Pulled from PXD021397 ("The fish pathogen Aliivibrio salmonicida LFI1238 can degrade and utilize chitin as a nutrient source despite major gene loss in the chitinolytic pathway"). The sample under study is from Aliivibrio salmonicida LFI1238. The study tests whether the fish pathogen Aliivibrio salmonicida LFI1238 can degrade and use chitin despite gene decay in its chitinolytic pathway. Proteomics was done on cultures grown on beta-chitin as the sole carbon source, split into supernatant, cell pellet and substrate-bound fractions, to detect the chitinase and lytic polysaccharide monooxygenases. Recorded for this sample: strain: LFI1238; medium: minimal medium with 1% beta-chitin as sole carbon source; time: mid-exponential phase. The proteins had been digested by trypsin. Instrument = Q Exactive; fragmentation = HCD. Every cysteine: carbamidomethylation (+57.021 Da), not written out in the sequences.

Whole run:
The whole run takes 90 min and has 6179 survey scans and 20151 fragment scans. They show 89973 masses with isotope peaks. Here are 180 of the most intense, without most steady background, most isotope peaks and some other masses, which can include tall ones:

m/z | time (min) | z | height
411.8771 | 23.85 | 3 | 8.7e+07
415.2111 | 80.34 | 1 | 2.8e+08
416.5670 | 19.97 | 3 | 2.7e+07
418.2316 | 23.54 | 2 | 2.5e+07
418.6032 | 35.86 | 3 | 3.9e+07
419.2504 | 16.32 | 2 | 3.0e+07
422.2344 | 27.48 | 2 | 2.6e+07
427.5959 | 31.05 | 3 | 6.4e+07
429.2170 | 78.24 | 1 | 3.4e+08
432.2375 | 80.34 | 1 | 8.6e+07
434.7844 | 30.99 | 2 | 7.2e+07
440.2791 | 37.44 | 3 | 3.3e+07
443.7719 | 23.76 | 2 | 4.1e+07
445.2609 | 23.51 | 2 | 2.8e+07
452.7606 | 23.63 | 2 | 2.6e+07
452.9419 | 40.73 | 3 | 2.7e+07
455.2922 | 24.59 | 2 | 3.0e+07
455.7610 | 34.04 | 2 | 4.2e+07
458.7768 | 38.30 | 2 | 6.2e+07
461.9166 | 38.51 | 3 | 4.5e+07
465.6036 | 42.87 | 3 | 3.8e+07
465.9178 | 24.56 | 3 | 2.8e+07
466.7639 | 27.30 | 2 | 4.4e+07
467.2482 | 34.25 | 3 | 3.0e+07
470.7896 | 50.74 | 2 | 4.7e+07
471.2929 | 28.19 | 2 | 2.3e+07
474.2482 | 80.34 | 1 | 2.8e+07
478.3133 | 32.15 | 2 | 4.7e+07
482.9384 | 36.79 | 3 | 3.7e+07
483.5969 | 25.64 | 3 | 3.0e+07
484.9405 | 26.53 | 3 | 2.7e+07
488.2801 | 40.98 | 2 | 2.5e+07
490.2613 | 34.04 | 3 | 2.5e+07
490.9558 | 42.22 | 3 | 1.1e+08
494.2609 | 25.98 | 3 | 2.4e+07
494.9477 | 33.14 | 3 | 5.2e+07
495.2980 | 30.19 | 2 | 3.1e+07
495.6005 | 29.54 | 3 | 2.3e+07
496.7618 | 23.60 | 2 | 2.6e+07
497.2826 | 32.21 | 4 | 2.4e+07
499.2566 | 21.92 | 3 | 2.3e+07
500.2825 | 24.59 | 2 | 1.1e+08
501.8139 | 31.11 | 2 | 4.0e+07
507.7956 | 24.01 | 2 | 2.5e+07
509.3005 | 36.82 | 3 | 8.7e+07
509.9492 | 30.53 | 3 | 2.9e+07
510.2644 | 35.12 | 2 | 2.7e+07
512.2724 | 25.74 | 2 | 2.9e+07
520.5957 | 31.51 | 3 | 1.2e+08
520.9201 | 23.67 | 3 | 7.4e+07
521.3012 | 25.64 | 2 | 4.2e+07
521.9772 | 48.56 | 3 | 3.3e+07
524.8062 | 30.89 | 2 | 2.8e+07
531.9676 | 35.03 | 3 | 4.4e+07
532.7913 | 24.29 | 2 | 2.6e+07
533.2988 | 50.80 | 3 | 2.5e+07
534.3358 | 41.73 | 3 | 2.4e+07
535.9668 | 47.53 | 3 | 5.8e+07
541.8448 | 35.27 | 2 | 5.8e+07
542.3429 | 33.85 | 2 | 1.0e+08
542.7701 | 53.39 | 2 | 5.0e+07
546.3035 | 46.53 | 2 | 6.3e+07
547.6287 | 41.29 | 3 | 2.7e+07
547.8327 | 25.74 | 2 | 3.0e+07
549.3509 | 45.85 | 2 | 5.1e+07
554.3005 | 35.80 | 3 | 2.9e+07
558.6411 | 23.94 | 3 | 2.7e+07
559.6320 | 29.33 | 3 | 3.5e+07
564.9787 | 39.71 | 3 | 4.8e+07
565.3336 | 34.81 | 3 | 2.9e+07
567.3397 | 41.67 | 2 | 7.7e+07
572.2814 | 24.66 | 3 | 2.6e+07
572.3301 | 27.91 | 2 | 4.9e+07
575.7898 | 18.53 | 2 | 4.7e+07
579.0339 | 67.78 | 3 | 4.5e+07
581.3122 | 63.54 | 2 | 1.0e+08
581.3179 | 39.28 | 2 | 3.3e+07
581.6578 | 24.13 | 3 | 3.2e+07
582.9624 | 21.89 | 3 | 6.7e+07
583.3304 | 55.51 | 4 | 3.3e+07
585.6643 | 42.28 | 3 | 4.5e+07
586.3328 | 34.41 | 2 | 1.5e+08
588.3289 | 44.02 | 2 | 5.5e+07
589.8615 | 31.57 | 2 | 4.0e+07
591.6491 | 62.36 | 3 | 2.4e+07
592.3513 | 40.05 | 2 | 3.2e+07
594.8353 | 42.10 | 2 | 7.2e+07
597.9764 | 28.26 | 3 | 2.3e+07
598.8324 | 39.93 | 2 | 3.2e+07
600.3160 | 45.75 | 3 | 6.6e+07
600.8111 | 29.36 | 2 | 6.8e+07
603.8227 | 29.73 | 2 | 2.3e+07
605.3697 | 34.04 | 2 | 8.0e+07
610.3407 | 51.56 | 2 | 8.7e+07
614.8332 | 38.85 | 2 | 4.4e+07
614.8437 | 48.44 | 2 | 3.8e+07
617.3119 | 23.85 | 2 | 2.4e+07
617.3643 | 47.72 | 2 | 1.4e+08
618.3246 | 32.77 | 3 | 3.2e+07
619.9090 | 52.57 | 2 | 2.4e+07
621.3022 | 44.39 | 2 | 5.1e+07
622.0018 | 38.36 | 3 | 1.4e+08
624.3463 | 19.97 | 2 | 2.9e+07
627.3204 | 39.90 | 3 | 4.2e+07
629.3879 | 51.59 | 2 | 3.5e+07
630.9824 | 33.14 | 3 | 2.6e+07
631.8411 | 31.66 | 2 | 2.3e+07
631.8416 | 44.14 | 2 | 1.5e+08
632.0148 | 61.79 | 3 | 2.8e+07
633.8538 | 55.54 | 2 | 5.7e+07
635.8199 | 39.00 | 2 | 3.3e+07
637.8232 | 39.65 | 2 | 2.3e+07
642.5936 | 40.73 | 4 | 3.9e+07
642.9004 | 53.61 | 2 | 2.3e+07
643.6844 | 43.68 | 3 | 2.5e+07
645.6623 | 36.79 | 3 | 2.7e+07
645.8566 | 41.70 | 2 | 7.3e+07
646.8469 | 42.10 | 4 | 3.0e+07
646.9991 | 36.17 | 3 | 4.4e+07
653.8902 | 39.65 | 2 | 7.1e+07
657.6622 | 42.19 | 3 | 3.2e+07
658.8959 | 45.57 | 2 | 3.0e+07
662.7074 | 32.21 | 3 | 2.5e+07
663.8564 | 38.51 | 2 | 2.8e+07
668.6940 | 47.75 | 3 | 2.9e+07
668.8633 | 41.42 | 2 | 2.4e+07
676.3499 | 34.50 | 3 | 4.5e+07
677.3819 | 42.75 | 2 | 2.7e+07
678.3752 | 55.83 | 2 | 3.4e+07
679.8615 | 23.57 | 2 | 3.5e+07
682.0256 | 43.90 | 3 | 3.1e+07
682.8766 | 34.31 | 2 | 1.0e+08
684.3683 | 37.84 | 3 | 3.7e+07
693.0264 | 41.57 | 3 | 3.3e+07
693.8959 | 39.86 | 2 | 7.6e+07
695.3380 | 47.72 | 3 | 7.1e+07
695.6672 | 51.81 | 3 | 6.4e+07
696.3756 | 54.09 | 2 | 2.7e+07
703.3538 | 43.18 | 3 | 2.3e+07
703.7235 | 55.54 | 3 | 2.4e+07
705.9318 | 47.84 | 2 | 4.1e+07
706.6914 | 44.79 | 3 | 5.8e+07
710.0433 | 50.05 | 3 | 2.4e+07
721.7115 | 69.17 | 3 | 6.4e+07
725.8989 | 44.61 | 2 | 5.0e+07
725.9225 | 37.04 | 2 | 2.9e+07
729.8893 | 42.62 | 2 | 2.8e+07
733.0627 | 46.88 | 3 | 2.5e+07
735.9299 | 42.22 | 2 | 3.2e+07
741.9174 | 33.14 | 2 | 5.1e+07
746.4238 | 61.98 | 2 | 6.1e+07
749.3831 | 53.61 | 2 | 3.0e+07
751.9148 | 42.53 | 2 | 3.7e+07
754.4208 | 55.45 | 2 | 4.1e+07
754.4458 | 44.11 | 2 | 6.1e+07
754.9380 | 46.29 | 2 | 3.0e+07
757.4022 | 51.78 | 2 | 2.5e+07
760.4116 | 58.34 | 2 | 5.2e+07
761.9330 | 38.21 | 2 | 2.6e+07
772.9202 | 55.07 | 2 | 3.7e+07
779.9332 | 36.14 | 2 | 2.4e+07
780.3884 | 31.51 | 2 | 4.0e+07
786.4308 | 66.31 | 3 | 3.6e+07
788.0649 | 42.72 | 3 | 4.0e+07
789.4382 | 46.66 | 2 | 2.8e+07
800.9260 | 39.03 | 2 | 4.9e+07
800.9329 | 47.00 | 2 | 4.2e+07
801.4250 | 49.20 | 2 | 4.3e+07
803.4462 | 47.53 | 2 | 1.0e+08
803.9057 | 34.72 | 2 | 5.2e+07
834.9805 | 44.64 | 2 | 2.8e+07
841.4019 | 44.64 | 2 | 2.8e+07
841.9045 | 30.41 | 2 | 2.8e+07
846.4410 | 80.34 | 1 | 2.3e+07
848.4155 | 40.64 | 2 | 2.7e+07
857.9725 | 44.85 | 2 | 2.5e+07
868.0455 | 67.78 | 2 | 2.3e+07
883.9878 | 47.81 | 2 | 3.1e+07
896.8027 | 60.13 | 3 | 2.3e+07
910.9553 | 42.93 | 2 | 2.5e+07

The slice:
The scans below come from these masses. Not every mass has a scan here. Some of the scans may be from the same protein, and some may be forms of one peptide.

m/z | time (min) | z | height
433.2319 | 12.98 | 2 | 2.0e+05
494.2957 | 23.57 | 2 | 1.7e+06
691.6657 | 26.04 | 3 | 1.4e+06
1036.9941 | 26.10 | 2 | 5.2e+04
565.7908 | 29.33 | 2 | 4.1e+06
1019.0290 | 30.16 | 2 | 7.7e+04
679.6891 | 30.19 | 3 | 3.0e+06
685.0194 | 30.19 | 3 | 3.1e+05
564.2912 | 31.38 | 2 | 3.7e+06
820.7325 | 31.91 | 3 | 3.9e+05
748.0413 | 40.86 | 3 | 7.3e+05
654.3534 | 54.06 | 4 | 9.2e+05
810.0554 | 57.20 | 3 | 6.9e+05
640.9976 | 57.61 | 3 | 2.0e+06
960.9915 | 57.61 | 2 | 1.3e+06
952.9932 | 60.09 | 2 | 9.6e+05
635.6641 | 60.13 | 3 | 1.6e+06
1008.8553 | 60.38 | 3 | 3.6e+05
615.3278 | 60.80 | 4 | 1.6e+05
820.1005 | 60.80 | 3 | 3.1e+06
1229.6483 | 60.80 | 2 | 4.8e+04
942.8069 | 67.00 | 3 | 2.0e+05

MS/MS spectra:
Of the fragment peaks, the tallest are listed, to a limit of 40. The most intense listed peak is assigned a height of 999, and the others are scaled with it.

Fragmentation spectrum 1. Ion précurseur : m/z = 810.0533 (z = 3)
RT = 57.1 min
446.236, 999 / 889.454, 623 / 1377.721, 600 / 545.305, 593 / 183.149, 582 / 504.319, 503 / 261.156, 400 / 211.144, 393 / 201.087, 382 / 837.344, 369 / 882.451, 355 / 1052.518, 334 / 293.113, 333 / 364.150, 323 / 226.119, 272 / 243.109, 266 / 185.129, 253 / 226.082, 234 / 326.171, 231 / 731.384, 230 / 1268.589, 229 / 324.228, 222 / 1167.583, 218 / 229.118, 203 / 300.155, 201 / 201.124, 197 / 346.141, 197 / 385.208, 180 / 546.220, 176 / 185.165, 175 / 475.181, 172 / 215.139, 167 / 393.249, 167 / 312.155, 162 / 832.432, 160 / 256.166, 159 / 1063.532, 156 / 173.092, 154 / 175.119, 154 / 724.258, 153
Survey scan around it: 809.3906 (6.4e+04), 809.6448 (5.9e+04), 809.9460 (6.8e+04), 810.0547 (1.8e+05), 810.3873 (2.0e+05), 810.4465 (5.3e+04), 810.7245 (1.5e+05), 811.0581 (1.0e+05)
Annotated peaks:
* 446.236 = y4
* 889.454 = y8
* 545.305 = y5
* 183.149 = LP-CO internal
* 261.156 = y2
* 211.144 = LP internal
* 201.087 = b2
* 837.344 = b7
* 1052.518 = y9
* 293.113 = YE internal
* 364.150 = b3
* 243.109 = QN internal
* 731.384 = y6
* 1268.589 = y11
* 324.228 = LPI internal
* 201.124 = LS internal
* 346.141 = b3-H2O
* 546.220 = b5-H2O
* 475.181 = b4-H2O
* 832.432 = y7
* 173.092 = a2
* 724.258 = b6
Candidates, best first: {"EAYEACLPILSEYGTWVGQNK": 0.99}

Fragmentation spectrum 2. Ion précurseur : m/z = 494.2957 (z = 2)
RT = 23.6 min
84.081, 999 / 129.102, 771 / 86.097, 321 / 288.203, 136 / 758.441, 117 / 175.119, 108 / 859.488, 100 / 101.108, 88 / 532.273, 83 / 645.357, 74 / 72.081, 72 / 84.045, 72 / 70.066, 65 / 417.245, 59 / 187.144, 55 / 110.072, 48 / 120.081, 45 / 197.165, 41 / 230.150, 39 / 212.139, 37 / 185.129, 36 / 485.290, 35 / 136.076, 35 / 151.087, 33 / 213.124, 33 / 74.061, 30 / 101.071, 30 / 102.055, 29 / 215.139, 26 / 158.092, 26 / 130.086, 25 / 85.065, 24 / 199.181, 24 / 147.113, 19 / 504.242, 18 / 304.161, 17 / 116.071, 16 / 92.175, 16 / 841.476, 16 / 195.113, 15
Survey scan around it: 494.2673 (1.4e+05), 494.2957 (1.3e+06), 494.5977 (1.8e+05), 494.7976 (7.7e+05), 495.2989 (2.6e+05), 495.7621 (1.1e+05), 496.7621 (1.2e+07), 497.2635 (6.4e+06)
Annotated peaks:
* 84.081 = imm(K-NH3)
* 86.097 = imm(L/I)
* 288.203 = y2
* 758.441 = y6
* 175.119 = y1
* 859.488 = y7
* 101.108 = a1
* 532.273 = y4
* 645.357 = y5
* 84.045 = imm(E-H2O)
* 417.245 = y3
* 230.150 = b2
* 212.139 = b2-H2O
* 485.290 = precursor-H2O²⁺
* 213.124 = b2-NH3
* 74.061 = imm(T)
* 102.055 = imm(E)
* 158.092 = y1-NH3
* 841.476 = y7-H2O
Candidates, best first: {"KTLIDELR": 0.50, "KTIIDELR": 0.50}

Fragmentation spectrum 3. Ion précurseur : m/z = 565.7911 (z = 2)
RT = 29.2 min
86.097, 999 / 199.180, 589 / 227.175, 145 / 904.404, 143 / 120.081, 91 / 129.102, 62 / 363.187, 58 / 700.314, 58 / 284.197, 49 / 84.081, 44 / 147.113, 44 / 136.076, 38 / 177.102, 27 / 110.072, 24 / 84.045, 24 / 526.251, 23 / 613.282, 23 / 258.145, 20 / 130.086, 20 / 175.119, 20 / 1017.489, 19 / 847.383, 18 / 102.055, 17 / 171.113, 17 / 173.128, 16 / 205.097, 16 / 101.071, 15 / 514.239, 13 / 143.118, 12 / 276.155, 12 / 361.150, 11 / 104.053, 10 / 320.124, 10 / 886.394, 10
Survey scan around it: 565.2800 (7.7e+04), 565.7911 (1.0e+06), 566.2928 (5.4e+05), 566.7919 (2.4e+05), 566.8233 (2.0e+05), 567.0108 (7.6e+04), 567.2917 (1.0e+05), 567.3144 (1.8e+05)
Annotated peaks:
* 86.097 = imm(L/I)
* 199.180 = a2
* 227.175 = b2
* 904.404 = y8
* 120.081 = imm(F)
* 129.102 = y1-H2O
* 363.187 = y3
* 700.314 = y6
* 284.197 = b3
* 84.081 = imm(K-NH3)
* 147.113 = y1
* 136.076 = imm(Y)
* 177.102 = GF-CO internal
* 84.045 = imm(E-H2O)
* 526.251 = y4
* 613.282 = y5
* 258.145 = y2-H2O
* 130.086 = y1-NH3
* 1017.489 = y9
* 847.383 = y7
* 102.055 = imm(E)
* 171.113 = LG internal
* 205.097 = GF internal
* 143.118 = LG-CO internal
* 276.155 = y2
* 886.394 = y8-H2O
Candidates, best first: {"LLGFSSYSEK": 0.99}

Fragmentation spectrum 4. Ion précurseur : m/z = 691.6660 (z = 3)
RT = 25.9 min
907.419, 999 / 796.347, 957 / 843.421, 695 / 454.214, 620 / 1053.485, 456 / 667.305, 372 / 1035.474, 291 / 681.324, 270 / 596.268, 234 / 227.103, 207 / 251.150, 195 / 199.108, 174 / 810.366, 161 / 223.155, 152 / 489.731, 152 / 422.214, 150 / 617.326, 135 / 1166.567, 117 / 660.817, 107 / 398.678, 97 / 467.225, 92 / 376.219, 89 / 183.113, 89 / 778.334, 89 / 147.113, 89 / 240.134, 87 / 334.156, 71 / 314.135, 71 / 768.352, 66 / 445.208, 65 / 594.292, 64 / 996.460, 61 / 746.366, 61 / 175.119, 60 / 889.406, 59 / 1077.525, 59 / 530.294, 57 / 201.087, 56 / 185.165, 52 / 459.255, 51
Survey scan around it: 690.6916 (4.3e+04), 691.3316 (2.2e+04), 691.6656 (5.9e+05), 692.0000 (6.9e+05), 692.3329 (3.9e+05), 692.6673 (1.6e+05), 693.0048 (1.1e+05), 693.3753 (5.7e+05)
Annotated peaks:
* 907.419 = y9
* 796.347 = b7
* 843.421 = y9-CH4SO
* 454.214 = y9²⁺
* 1053.485 = b10
* 667.305 = b6
* 1035.474 = b10-H2O
* 681.324 = y7
* 596.268 = b5
* 227.103 = PE internal
* 251.150 = b2
* 199.108 = PE-CO internal
* 810.366 = y8
* 223.155 = a2
* 489.731 = b9-H2O²⁺
* 422.214 = y9-CH4SO²⁺
* 617.326 = y7-CH4SO
* 1166.567 = b11
* 398.678 = b7²⁺
* 467.225 = b4
* 376.219 = y4
* 778.334 = b7-H2O
* 147.113 = y1
* 334.156 = b6²⁺
* 314.135 = PES internal
* 768.352 = a7
* 445.208 = y9-H2O²⁺
* 594.292 = y6
* 996.460 = b9
* 746.366 = y8-CH4SO
* 889.406 = y9-H2O
* 1077.525 = y11
* 530.294 = y6-CH4SO
* 201.087 = EA internal
* 459.255 = y5-CH4SO
Candidates, best first: {"HITDEAELSGLPESAM[Oxidation]SAAK": 0.99}

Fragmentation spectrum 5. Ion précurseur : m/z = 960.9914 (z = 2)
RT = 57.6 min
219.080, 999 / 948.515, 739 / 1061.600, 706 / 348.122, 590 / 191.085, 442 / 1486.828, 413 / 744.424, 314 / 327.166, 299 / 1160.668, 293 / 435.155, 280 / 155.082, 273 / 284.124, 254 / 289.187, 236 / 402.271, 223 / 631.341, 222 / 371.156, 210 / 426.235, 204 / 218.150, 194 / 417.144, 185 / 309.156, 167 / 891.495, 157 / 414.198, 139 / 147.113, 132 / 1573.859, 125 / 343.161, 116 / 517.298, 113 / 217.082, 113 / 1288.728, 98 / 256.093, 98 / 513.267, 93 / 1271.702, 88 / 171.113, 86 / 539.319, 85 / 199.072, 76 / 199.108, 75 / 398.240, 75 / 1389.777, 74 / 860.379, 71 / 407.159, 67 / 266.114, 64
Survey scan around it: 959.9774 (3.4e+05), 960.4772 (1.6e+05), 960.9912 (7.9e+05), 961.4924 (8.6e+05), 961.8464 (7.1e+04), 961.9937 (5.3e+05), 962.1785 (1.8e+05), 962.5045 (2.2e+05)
Annotated peaks:
* 219.080 = b2
* 948.515 = y9
* 1061.600 = y10
* 348.122 = b3
* 191.085 = a2
* 1486.828 = y14
* 744.424 = y7
* 327.166 = PTQ internal
* 1160.668 = y11
* 435.155 = b4
* 155.082 = b2-CH4SO
* 284.124 = b3-CH4SO
* 289.187 = y3
* 402.271 = y4
* 631.341 = y6
* 371.156 = b4-CH4SO
* 426.235 = PTQV internal
* 218.150 = y2
* 417.144 = b4-H2O
* 309.156 = PTQ-H2O internal
* 891.495 = y8
* 414.198 = SPTQ internal
* 147.113 = y1
* 1573.859 = y15
* 343.161 = LND internal
* 517.298 = y5
* 217.082 = ES internal
* 1288.728 = y12
* 1271.702 = y12-NH3
* 171.113 = LG internal
* 539.319 = PTQVL internal
* 199.072 = ES-H2O internal
* 199.108 = PT internal
* 398.240 = QVLG internal
* 1389.777 = y13
* 860.379 = b8
* 407.159 = a4
Candidates, best first: {"M[Oxidation]AESPTQVLGFLNDLAAK": 0.99}

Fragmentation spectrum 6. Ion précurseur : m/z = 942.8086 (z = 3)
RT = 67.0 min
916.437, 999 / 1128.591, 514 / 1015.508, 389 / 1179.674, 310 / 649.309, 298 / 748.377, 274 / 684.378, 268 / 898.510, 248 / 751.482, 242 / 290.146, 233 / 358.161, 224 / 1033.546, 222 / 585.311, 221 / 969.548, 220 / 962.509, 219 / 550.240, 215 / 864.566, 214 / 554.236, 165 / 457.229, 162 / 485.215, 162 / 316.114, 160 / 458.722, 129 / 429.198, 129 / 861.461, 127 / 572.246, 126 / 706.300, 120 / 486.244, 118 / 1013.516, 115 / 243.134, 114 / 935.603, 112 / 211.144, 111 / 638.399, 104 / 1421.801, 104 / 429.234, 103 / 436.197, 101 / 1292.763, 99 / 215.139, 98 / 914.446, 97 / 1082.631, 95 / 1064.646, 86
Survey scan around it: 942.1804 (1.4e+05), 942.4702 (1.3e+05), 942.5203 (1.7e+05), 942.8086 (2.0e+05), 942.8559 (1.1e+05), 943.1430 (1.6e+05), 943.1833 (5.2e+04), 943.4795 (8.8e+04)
Annotated peaks:
* 916.437 = y8
* 1128.591 = y10
* 1015.508 = y9
* 290.146 = y2
* 358.161 = b3
* 457.229 = b4
* 458.722 = y8²⁺
* 706.300 = y6
* 1013.516 = b10
* 243.134 = b2
* 429.234 = a4
* 215.139 = a2
* 914.446 = b9
Candidates, best first: {"IEDVLASDAVPSWN[Deamidated]SIIVPLAETDDR": 0.70, "IEDVLASDAVPSWNSIIVPLAETDDR as its M+1 isotope": 0.15}

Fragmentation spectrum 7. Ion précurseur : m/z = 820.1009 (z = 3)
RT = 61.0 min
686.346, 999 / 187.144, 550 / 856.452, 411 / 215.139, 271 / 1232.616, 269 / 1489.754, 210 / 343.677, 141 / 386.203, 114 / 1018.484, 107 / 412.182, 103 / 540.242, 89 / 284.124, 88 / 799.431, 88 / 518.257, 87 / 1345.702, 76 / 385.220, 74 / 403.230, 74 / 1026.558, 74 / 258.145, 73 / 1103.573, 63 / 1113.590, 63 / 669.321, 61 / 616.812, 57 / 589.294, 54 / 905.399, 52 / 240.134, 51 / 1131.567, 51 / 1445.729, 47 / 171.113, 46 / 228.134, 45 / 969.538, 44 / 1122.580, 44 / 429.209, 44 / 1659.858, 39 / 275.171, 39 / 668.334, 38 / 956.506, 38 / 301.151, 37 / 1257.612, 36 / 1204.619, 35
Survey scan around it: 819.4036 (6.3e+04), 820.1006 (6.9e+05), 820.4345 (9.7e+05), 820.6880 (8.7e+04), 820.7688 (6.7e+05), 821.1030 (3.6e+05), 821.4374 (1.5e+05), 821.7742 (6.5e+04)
Annotated peaks:
* 686.346 = y6
* 187.144 = a2
* 856.452 = y8
* 215.139 = b2
* 1232.616 = b10
* 1489.754 = b13
* 343.677 = y6²⁺
* 386.203 = y3-NH3
* 412.182 = PADQ internal
* 540.242 = PADQQ internal
* 284.124 = PAD internal
* 799.431 = y7
* 518.257 = y4
* 1345.702 = b11
* 385.220 = y3-H2O
* 403.230 = y3
* 1026.558 = y10
* 258.145 = y2-NH3
* 1103.573 = b9
* 1113.590 = y11
* 669.321 = y6-NH3
* 616.812 = b10²⁺
* 589.294 = y5
* 171.113 = GI internal
* 228.134 = GIG internal
* 969.538 = y9
* 1122.580 = y20²⁺
* 1659.858 = b15
* 275.171 = y2
* 668.334 = y6-H2O
* 956.506 = b8
* 1204.619 = a10
Candidates, best first: {"TIIDELRDFELSGIGLPADQQK": 0.99}

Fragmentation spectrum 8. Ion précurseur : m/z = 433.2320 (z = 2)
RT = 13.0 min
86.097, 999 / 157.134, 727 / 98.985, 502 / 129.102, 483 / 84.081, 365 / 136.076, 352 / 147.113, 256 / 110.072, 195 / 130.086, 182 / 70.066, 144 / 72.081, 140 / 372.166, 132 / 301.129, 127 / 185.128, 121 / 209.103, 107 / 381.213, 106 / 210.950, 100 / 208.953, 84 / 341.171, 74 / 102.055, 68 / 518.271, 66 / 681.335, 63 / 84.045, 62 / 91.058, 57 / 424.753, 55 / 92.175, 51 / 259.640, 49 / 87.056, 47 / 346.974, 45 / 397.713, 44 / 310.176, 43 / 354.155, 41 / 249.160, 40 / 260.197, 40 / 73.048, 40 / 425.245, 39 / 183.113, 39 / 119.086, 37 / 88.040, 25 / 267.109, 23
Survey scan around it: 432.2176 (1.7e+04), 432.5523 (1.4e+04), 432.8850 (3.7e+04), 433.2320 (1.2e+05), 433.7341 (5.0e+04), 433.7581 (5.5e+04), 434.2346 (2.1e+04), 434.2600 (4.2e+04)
Annotated peaks:
* 86.097 = imm(L/I)
* 157.134 = a2
* 129.102 = y1-H2O
* 84.081 = imm(K-NH3)
* 136.076 = imm(Y)
* 147.113 = y1
* 110.072 = imm(H)
* 130.086 = y1-NH3
* 372.166 = YHA internal
* 301.129 = YH internal
* 185.128 = b2
* 209.103 = HA internal
* 381.213 = y3
* 341.171 = y5²⁺
* 518.271 = y4
* 681.335 = y5
* 259.640 = y4²⁺
* 397.713 = y6²⁺
* 310.176 = y2
Candidates, best first: {"ALYHAYK": 0.99}

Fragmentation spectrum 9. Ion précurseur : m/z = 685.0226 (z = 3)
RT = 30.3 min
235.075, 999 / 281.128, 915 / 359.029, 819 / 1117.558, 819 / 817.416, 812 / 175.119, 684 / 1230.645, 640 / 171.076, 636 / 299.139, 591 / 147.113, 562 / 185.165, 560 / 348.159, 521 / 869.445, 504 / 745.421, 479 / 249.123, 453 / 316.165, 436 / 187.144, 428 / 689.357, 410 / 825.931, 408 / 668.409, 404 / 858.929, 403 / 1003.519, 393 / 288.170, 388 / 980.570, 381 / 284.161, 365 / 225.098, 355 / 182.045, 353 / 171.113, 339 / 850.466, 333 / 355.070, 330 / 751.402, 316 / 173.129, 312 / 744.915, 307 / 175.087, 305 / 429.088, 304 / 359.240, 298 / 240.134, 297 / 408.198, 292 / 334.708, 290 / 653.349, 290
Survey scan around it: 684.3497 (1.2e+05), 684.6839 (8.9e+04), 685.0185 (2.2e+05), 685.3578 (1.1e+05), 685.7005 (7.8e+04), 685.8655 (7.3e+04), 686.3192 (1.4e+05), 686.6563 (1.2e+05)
Annotated peaks:
* 1117.558 = y10
* 817.416 = y7
* 175.119 = y1
* 1230.645 = y11
* 869.445 = y16²⁺
* 316.165 = b2
* 689.357 = y6
* 825.931 = y15²⁺
* 1003.519 = y9
* 288.170 = a2
* 284.161 = SPV internal
* 359.240 = y3
Candidates, best first: {"IW[Oxidation]SPVSHLNSVQNSEALR": 0.75, "another sequence or form": 0.25}

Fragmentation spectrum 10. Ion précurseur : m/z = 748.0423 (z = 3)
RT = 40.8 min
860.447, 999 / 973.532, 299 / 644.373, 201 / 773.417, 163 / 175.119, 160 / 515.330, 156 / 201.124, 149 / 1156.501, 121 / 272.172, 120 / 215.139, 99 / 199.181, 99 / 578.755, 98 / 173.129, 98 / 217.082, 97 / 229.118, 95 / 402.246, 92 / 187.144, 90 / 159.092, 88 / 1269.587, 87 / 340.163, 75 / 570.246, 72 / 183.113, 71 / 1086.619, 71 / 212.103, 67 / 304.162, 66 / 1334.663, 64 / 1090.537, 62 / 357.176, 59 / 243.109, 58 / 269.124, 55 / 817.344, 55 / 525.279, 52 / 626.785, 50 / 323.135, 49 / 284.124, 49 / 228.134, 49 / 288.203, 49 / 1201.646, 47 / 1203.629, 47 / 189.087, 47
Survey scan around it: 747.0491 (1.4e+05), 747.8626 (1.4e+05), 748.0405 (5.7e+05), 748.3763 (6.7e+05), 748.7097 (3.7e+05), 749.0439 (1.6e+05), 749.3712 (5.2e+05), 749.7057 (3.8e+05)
Annotated peaks:
* 860.447 = y7
* 973.532 = y8
* 644.373 = y5
* 773.417 = y6
* 175.119 = y1
* 515.330 = y4
* 201.124 = IS internal
* 1156.501 = b11
* 578.755 = b11²⁺
* 173.129 = IS-CO internal
* 217.082 = TD internal
* 229.118 = DL internal
* 402.246 = y3
* 159.092 = imm(W)
* 1269.587 = b12
* 340.163 = b4
* 570.246 = b11-NH3²⁺
* 183.113 = IS-H2O internal
* 1086.619 = y9
* 212.103 = PN internal
* 357.176 = ELN internal
* 243.109 = NAG internal
* 269.124 = b3
* 525.279 = b6
* 626.785 = b12-NH3²⁺
* 323.135 = b4-NH3
* 228.134 = LN internal
* 288.203 = y2
* 1201.646 = y10
* 189.087 = TD-CO internal
Candidates, best first: {"GPNAGKWDNTDLISEELNLR": 0.99}

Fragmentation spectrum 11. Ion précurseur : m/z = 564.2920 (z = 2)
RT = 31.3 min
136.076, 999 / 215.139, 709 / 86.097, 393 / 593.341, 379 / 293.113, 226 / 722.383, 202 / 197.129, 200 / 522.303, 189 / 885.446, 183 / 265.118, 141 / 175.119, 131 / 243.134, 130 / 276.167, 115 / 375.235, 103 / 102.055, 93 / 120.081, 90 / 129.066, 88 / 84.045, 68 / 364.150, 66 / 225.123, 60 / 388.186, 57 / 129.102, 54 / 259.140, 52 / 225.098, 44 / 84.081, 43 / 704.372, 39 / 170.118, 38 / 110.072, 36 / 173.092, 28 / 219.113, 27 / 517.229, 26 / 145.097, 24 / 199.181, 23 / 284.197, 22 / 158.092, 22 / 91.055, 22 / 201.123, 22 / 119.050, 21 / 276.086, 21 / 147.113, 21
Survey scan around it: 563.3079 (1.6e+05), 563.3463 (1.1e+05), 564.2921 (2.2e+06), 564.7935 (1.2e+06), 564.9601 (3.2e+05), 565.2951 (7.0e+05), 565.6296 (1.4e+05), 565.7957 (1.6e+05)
Annotated peaks:
* 136.076 = imm(Y)
* 215.139 = a2
* 86.097 = imm(L/I)
* 593.341 = y5
* 293.113 = YE internal
* 722.383 = y6
* 522.303 = y4
* 885.446 = y7
* 265.118 = YE-CO internal
* 175.119 = y1
* 243.134 = b2
* 276.167 = y2
* 375.235 = y3
* 102.055 = a1
* 120.081 = imm(F)
* 84.045 = imm(E-H2O)
* 364.150 = YEA internal
* 225.123 = b2-H2O
* 388.186 = b3-H2O
* 259.140 = y2-NH3
* 704.372 = y6-H2O
* 219.113 = AF internal
* 517.229 = b4-H2O
* 158.092 = y1-NH3
* 201.123 = VT internal
Candidates, best first: {"EIYEAFVTR": 0.99}

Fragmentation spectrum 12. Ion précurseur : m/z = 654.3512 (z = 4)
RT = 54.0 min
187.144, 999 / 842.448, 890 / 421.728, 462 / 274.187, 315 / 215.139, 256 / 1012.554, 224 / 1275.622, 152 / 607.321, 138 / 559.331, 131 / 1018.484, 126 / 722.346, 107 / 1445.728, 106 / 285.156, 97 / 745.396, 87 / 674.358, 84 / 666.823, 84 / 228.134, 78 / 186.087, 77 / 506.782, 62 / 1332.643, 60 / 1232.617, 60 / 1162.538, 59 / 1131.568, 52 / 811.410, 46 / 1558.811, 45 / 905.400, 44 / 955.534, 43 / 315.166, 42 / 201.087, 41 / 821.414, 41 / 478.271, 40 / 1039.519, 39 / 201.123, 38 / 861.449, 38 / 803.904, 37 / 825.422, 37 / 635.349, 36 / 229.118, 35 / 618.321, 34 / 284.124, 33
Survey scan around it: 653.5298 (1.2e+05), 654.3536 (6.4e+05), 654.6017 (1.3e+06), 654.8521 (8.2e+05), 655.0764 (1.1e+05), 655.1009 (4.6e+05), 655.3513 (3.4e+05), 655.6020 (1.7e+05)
Relative to scan 7, the neutral mass is about 156.09 Da heavier. Recurring here: that scan's b2 and b10. Shifted by that mass, divided by the ion's charge: that scan's y3 to 559.331 (y4 here), y4 to 674.358 (y5 here), y5 to 745.396 (y6 here), y6 to 842.448 (y7 here), y6²⁺ to 421.728 (y7²⁺ here).
Annotated peaks:
* 187.144 = a2
* 842.448 = y7
* 421.728 = y7²⁺
* 215.139 = b2
* 1012.554 = y9
* 559.331 = y4
* 745.396 = y6
* 674.358 = y5
* 228.134 = GIG internal
* 506.782 = y9²⁺
* 1232.617 = b10
* 955.534 = y8
* 315.166 = SGIG internal
* 478.271 = y8²⁺
* 201.123 = LS internal
* 825.422 = y7-NH3
* 635.349 = y12²⁺
* 229.118 = ID internal
* 284.124 = PAD internal
Candidates, best first: {"TIIDELRDFELSGIGLPADQQKR": 0.90}
Looks chimeric with: HGVLAEFGVEMIGATADAIDKAEDR (4+, m/z 654.57): b6 607.321, y5 618.321, b8 811.410, b10 1039.519, y12 1275.622, y13 1332.643, y14 1445.728

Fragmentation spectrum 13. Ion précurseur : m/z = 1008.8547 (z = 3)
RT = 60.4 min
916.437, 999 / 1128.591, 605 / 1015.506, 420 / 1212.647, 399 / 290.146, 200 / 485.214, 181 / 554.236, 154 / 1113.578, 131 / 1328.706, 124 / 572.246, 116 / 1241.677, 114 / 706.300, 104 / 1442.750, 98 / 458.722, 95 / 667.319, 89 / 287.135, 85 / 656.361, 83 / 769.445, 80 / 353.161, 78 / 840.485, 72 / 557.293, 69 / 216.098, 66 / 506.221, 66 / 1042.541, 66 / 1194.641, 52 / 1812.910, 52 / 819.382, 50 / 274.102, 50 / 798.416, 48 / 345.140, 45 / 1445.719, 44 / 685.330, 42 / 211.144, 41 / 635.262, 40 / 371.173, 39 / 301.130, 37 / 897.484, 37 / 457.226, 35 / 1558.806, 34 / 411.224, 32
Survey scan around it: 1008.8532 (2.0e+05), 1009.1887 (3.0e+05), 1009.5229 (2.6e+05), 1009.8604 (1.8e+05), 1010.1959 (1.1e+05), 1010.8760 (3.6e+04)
Annotated peaks:
* 916.437 = y8
* 1128.591 = y10
* 1015.506 = y9
* 1212.647 = b12
* 290.146 = y2
* 485.214 = PSWN internal
* 1113.578 = b11
* 1328.706 = y12
* 572.246 = PSWNS internal
* 1241.677 = y11
* 706.300 = y6
* 1442.750 = y13
* 458.722 = y8²⁺
* 656.361 = b6
* 769.445 = b7
* 353.161 = PSW-H2O internal
* 840.485 = b8
* 557.293 = b5
* 506.221 = y4
* 1042.541 = b10
* 1194.641 = b12-H2O
* 1812.910 = y16
* 819.382 = y7
* 274.102 = ASD internal
* 345.140 = y6-NH3²⁺
* 685.330 = PSWNSI internal
* 211.144 = PL internal
* 635.262 = y5
* 371.173 = PSW internal
* 301.130 = WN internal
* 411.224 = PLAE internal
Candidates, best first: {"AKIEDVLASDAVPSWNSIIVPLAETDDR": 0.99}

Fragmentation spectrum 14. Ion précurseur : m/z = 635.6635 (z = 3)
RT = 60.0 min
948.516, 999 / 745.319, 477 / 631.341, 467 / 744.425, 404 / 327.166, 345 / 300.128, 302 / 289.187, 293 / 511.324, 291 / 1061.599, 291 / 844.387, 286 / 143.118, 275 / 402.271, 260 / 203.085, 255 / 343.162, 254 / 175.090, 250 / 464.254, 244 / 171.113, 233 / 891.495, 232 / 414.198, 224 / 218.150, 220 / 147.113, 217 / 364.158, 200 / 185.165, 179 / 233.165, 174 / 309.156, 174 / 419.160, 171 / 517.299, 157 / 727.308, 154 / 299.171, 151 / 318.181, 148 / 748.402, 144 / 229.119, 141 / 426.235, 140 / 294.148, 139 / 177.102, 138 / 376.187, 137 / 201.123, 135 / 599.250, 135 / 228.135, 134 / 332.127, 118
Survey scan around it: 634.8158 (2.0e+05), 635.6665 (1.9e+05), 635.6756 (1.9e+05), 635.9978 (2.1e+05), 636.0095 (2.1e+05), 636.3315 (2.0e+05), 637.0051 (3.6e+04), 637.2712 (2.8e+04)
Against scan 5, the neutral mass is about 16.00 Da lighter. Recurring here: that scan's y3, y4, y5, y6, y7, y8, y9 and y10. Shifted by that mass: scan 5's b2 to 203.085, b3 to 332.127, b4 to 419.160, b8 to 844.387.
Annotated peaks:
* 948.516 = y9
* 745.319 = b7
* 631.341 = y6
* 744.425 = y7
* 327.166 = PTQ internal
* 289.187 = y3
* 1061.599 = y10
* 844.387 = b8
* 143.118 = LG-CO internal
* 402.271 = y4
* 203.085 = b2
* 343.162 = LND internal
* 175.090 = a2
* 171.113 = LG internal
* 891.495 = y8
* 414.198 = SPTQ internal
* 218.150 = y2
* 147.113 = y1
* 309.156 = PTQ-H2O internal
* 419.160 = b4
* 517.299 = y5
* 727.308 = b7-H2O
* 318.181 = LGF internal
* 229.119 = DL internal
* 426.235 = PTQV internal
* 201.123 = y2-NH3
* 599.250 = b6-H2O
* 228.135 = QV internal
* 332.127 = b3
Candidates, best first: {"MAESPTQVLGFLNDLAAK": 0.99}

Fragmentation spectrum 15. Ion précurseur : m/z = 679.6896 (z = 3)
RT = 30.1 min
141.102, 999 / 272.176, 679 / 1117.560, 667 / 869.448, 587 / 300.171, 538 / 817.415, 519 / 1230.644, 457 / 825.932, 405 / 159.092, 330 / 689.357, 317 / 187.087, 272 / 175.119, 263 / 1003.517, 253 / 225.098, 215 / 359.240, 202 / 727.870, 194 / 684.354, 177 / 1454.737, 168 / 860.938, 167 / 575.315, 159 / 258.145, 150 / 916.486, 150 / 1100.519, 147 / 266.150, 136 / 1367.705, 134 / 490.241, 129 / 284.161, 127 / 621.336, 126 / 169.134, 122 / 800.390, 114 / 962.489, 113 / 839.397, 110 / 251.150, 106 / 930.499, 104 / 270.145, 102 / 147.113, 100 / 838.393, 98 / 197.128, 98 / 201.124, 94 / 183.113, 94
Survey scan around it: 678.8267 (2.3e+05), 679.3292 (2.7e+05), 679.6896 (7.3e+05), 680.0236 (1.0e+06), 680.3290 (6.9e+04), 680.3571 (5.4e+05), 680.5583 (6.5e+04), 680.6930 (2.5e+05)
Annotated peaks:
* 272.176 = a2
* 1117.560 = y10
* 869.448 = y16²⁺
* 300.171 = b2
* 817.415 = y7
* 1230.644 = y11
* 825.932 = y15²⁺
* 159.092 = imm(W)
* 689.357 = y6
* 175.119 = y1
* 1003.517 = y9
* 225.098 = SH internal
* 359.240 = y3
* 727.870 = y13²⁺
* 684.354 = y12²⁺
* 1454.737 = y13
* 860.938 = y16-NH3²⁺
* 575.315 = y5
* 916.486 = y8
* 266.150 = SPV-H2O internal
* 1367.705 = y12
* 284.161 = SPV internal
* 169.134 = PV-CO internal
* 800.390 = y7-NH3
* 962.489 = y17²⁺
* 251.150 = HL internal
* 197.128 = PV internal
Candidates, best first: {"IWSPVSHLNSVQNSEALR": 0.99}

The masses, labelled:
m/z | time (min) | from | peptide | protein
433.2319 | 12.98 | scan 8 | ALYHAYK | prlC
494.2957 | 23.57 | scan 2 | KTLIDELR (I or L uncertain) | prlC
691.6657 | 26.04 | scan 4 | HITDEAELSGLPESAM[Oxidation]SAAK | prlC
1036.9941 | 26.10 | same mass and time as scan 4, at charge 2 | HITDEAELSGLPESAM[Oxidation]SAAK | prlC
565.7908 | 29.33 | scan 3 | LLGFSSYSEK | prlC
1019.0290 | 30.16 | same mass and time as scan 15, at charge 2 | IWSPVSHLNSVQNSEALR | prlC
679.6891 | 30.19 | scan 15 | IWSPVSHLNSVQNSEALR | prlC
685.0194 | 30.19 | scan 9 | IW[Oxidation]SPVSHLNSVQNSEALR (uncertain) | prlC, if the peptide is right
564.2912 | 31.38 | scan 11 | EIYEAFVTR | prlC
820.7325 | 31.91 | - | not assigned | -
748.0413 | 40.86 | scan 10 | GPNAGKWDNTDLISEELNLR | prlC
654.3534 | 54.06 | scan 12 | TIIDELRDFELSGIGLPADQQKR | prlC
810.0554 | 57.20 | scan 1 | EAYEACLPILSEYGTWVGQNK | prlC
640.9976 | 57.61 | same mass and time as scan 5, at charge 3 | M[Oxidation]AESPTQVLGFLNDLAAK | prlC
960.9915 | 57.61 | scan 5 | M[Oxidation]AESPTQVLGFLNDLAAK | prlC
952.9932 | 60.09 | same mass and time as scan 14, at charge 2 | MAESPTQVLGFLNDLAAK | prlC
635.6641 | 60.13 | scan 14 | MAESPTQVLGFLNDLAAK | prlC
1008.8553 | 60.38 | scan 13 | AKIEDVLASDAVPSWNSIIVPLAETDDR | prlC
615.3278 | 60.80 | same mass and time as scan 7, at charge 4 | TIIDELRDFELSGIGLPADQQK | prlC
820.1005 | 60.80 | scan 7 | TIIDELRDFELSGIGLPADQQK | prlC
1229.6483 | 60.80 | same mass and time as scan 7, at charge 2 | TIIDELRDFELSGIGLPADQQK | prlC
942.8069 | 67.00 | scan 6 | IEDVLASDAVPSWN[Deamidated]SIIVPLAETDDR (uncertain) | prlC

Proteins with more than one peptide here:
- Scans 1, 2, 3, 4, 5, 6, 7, 8, 10, 11, 12, 13, 14 and 15: 13 peptides of oligopeptidase A (prlC, B6EP81). These scans cover residues 35-62, 66-111, 128-151, 180-199, 234-242, 247-266, 272-281 and 287-304 of its 680 residues. Scan 9 may belong here too.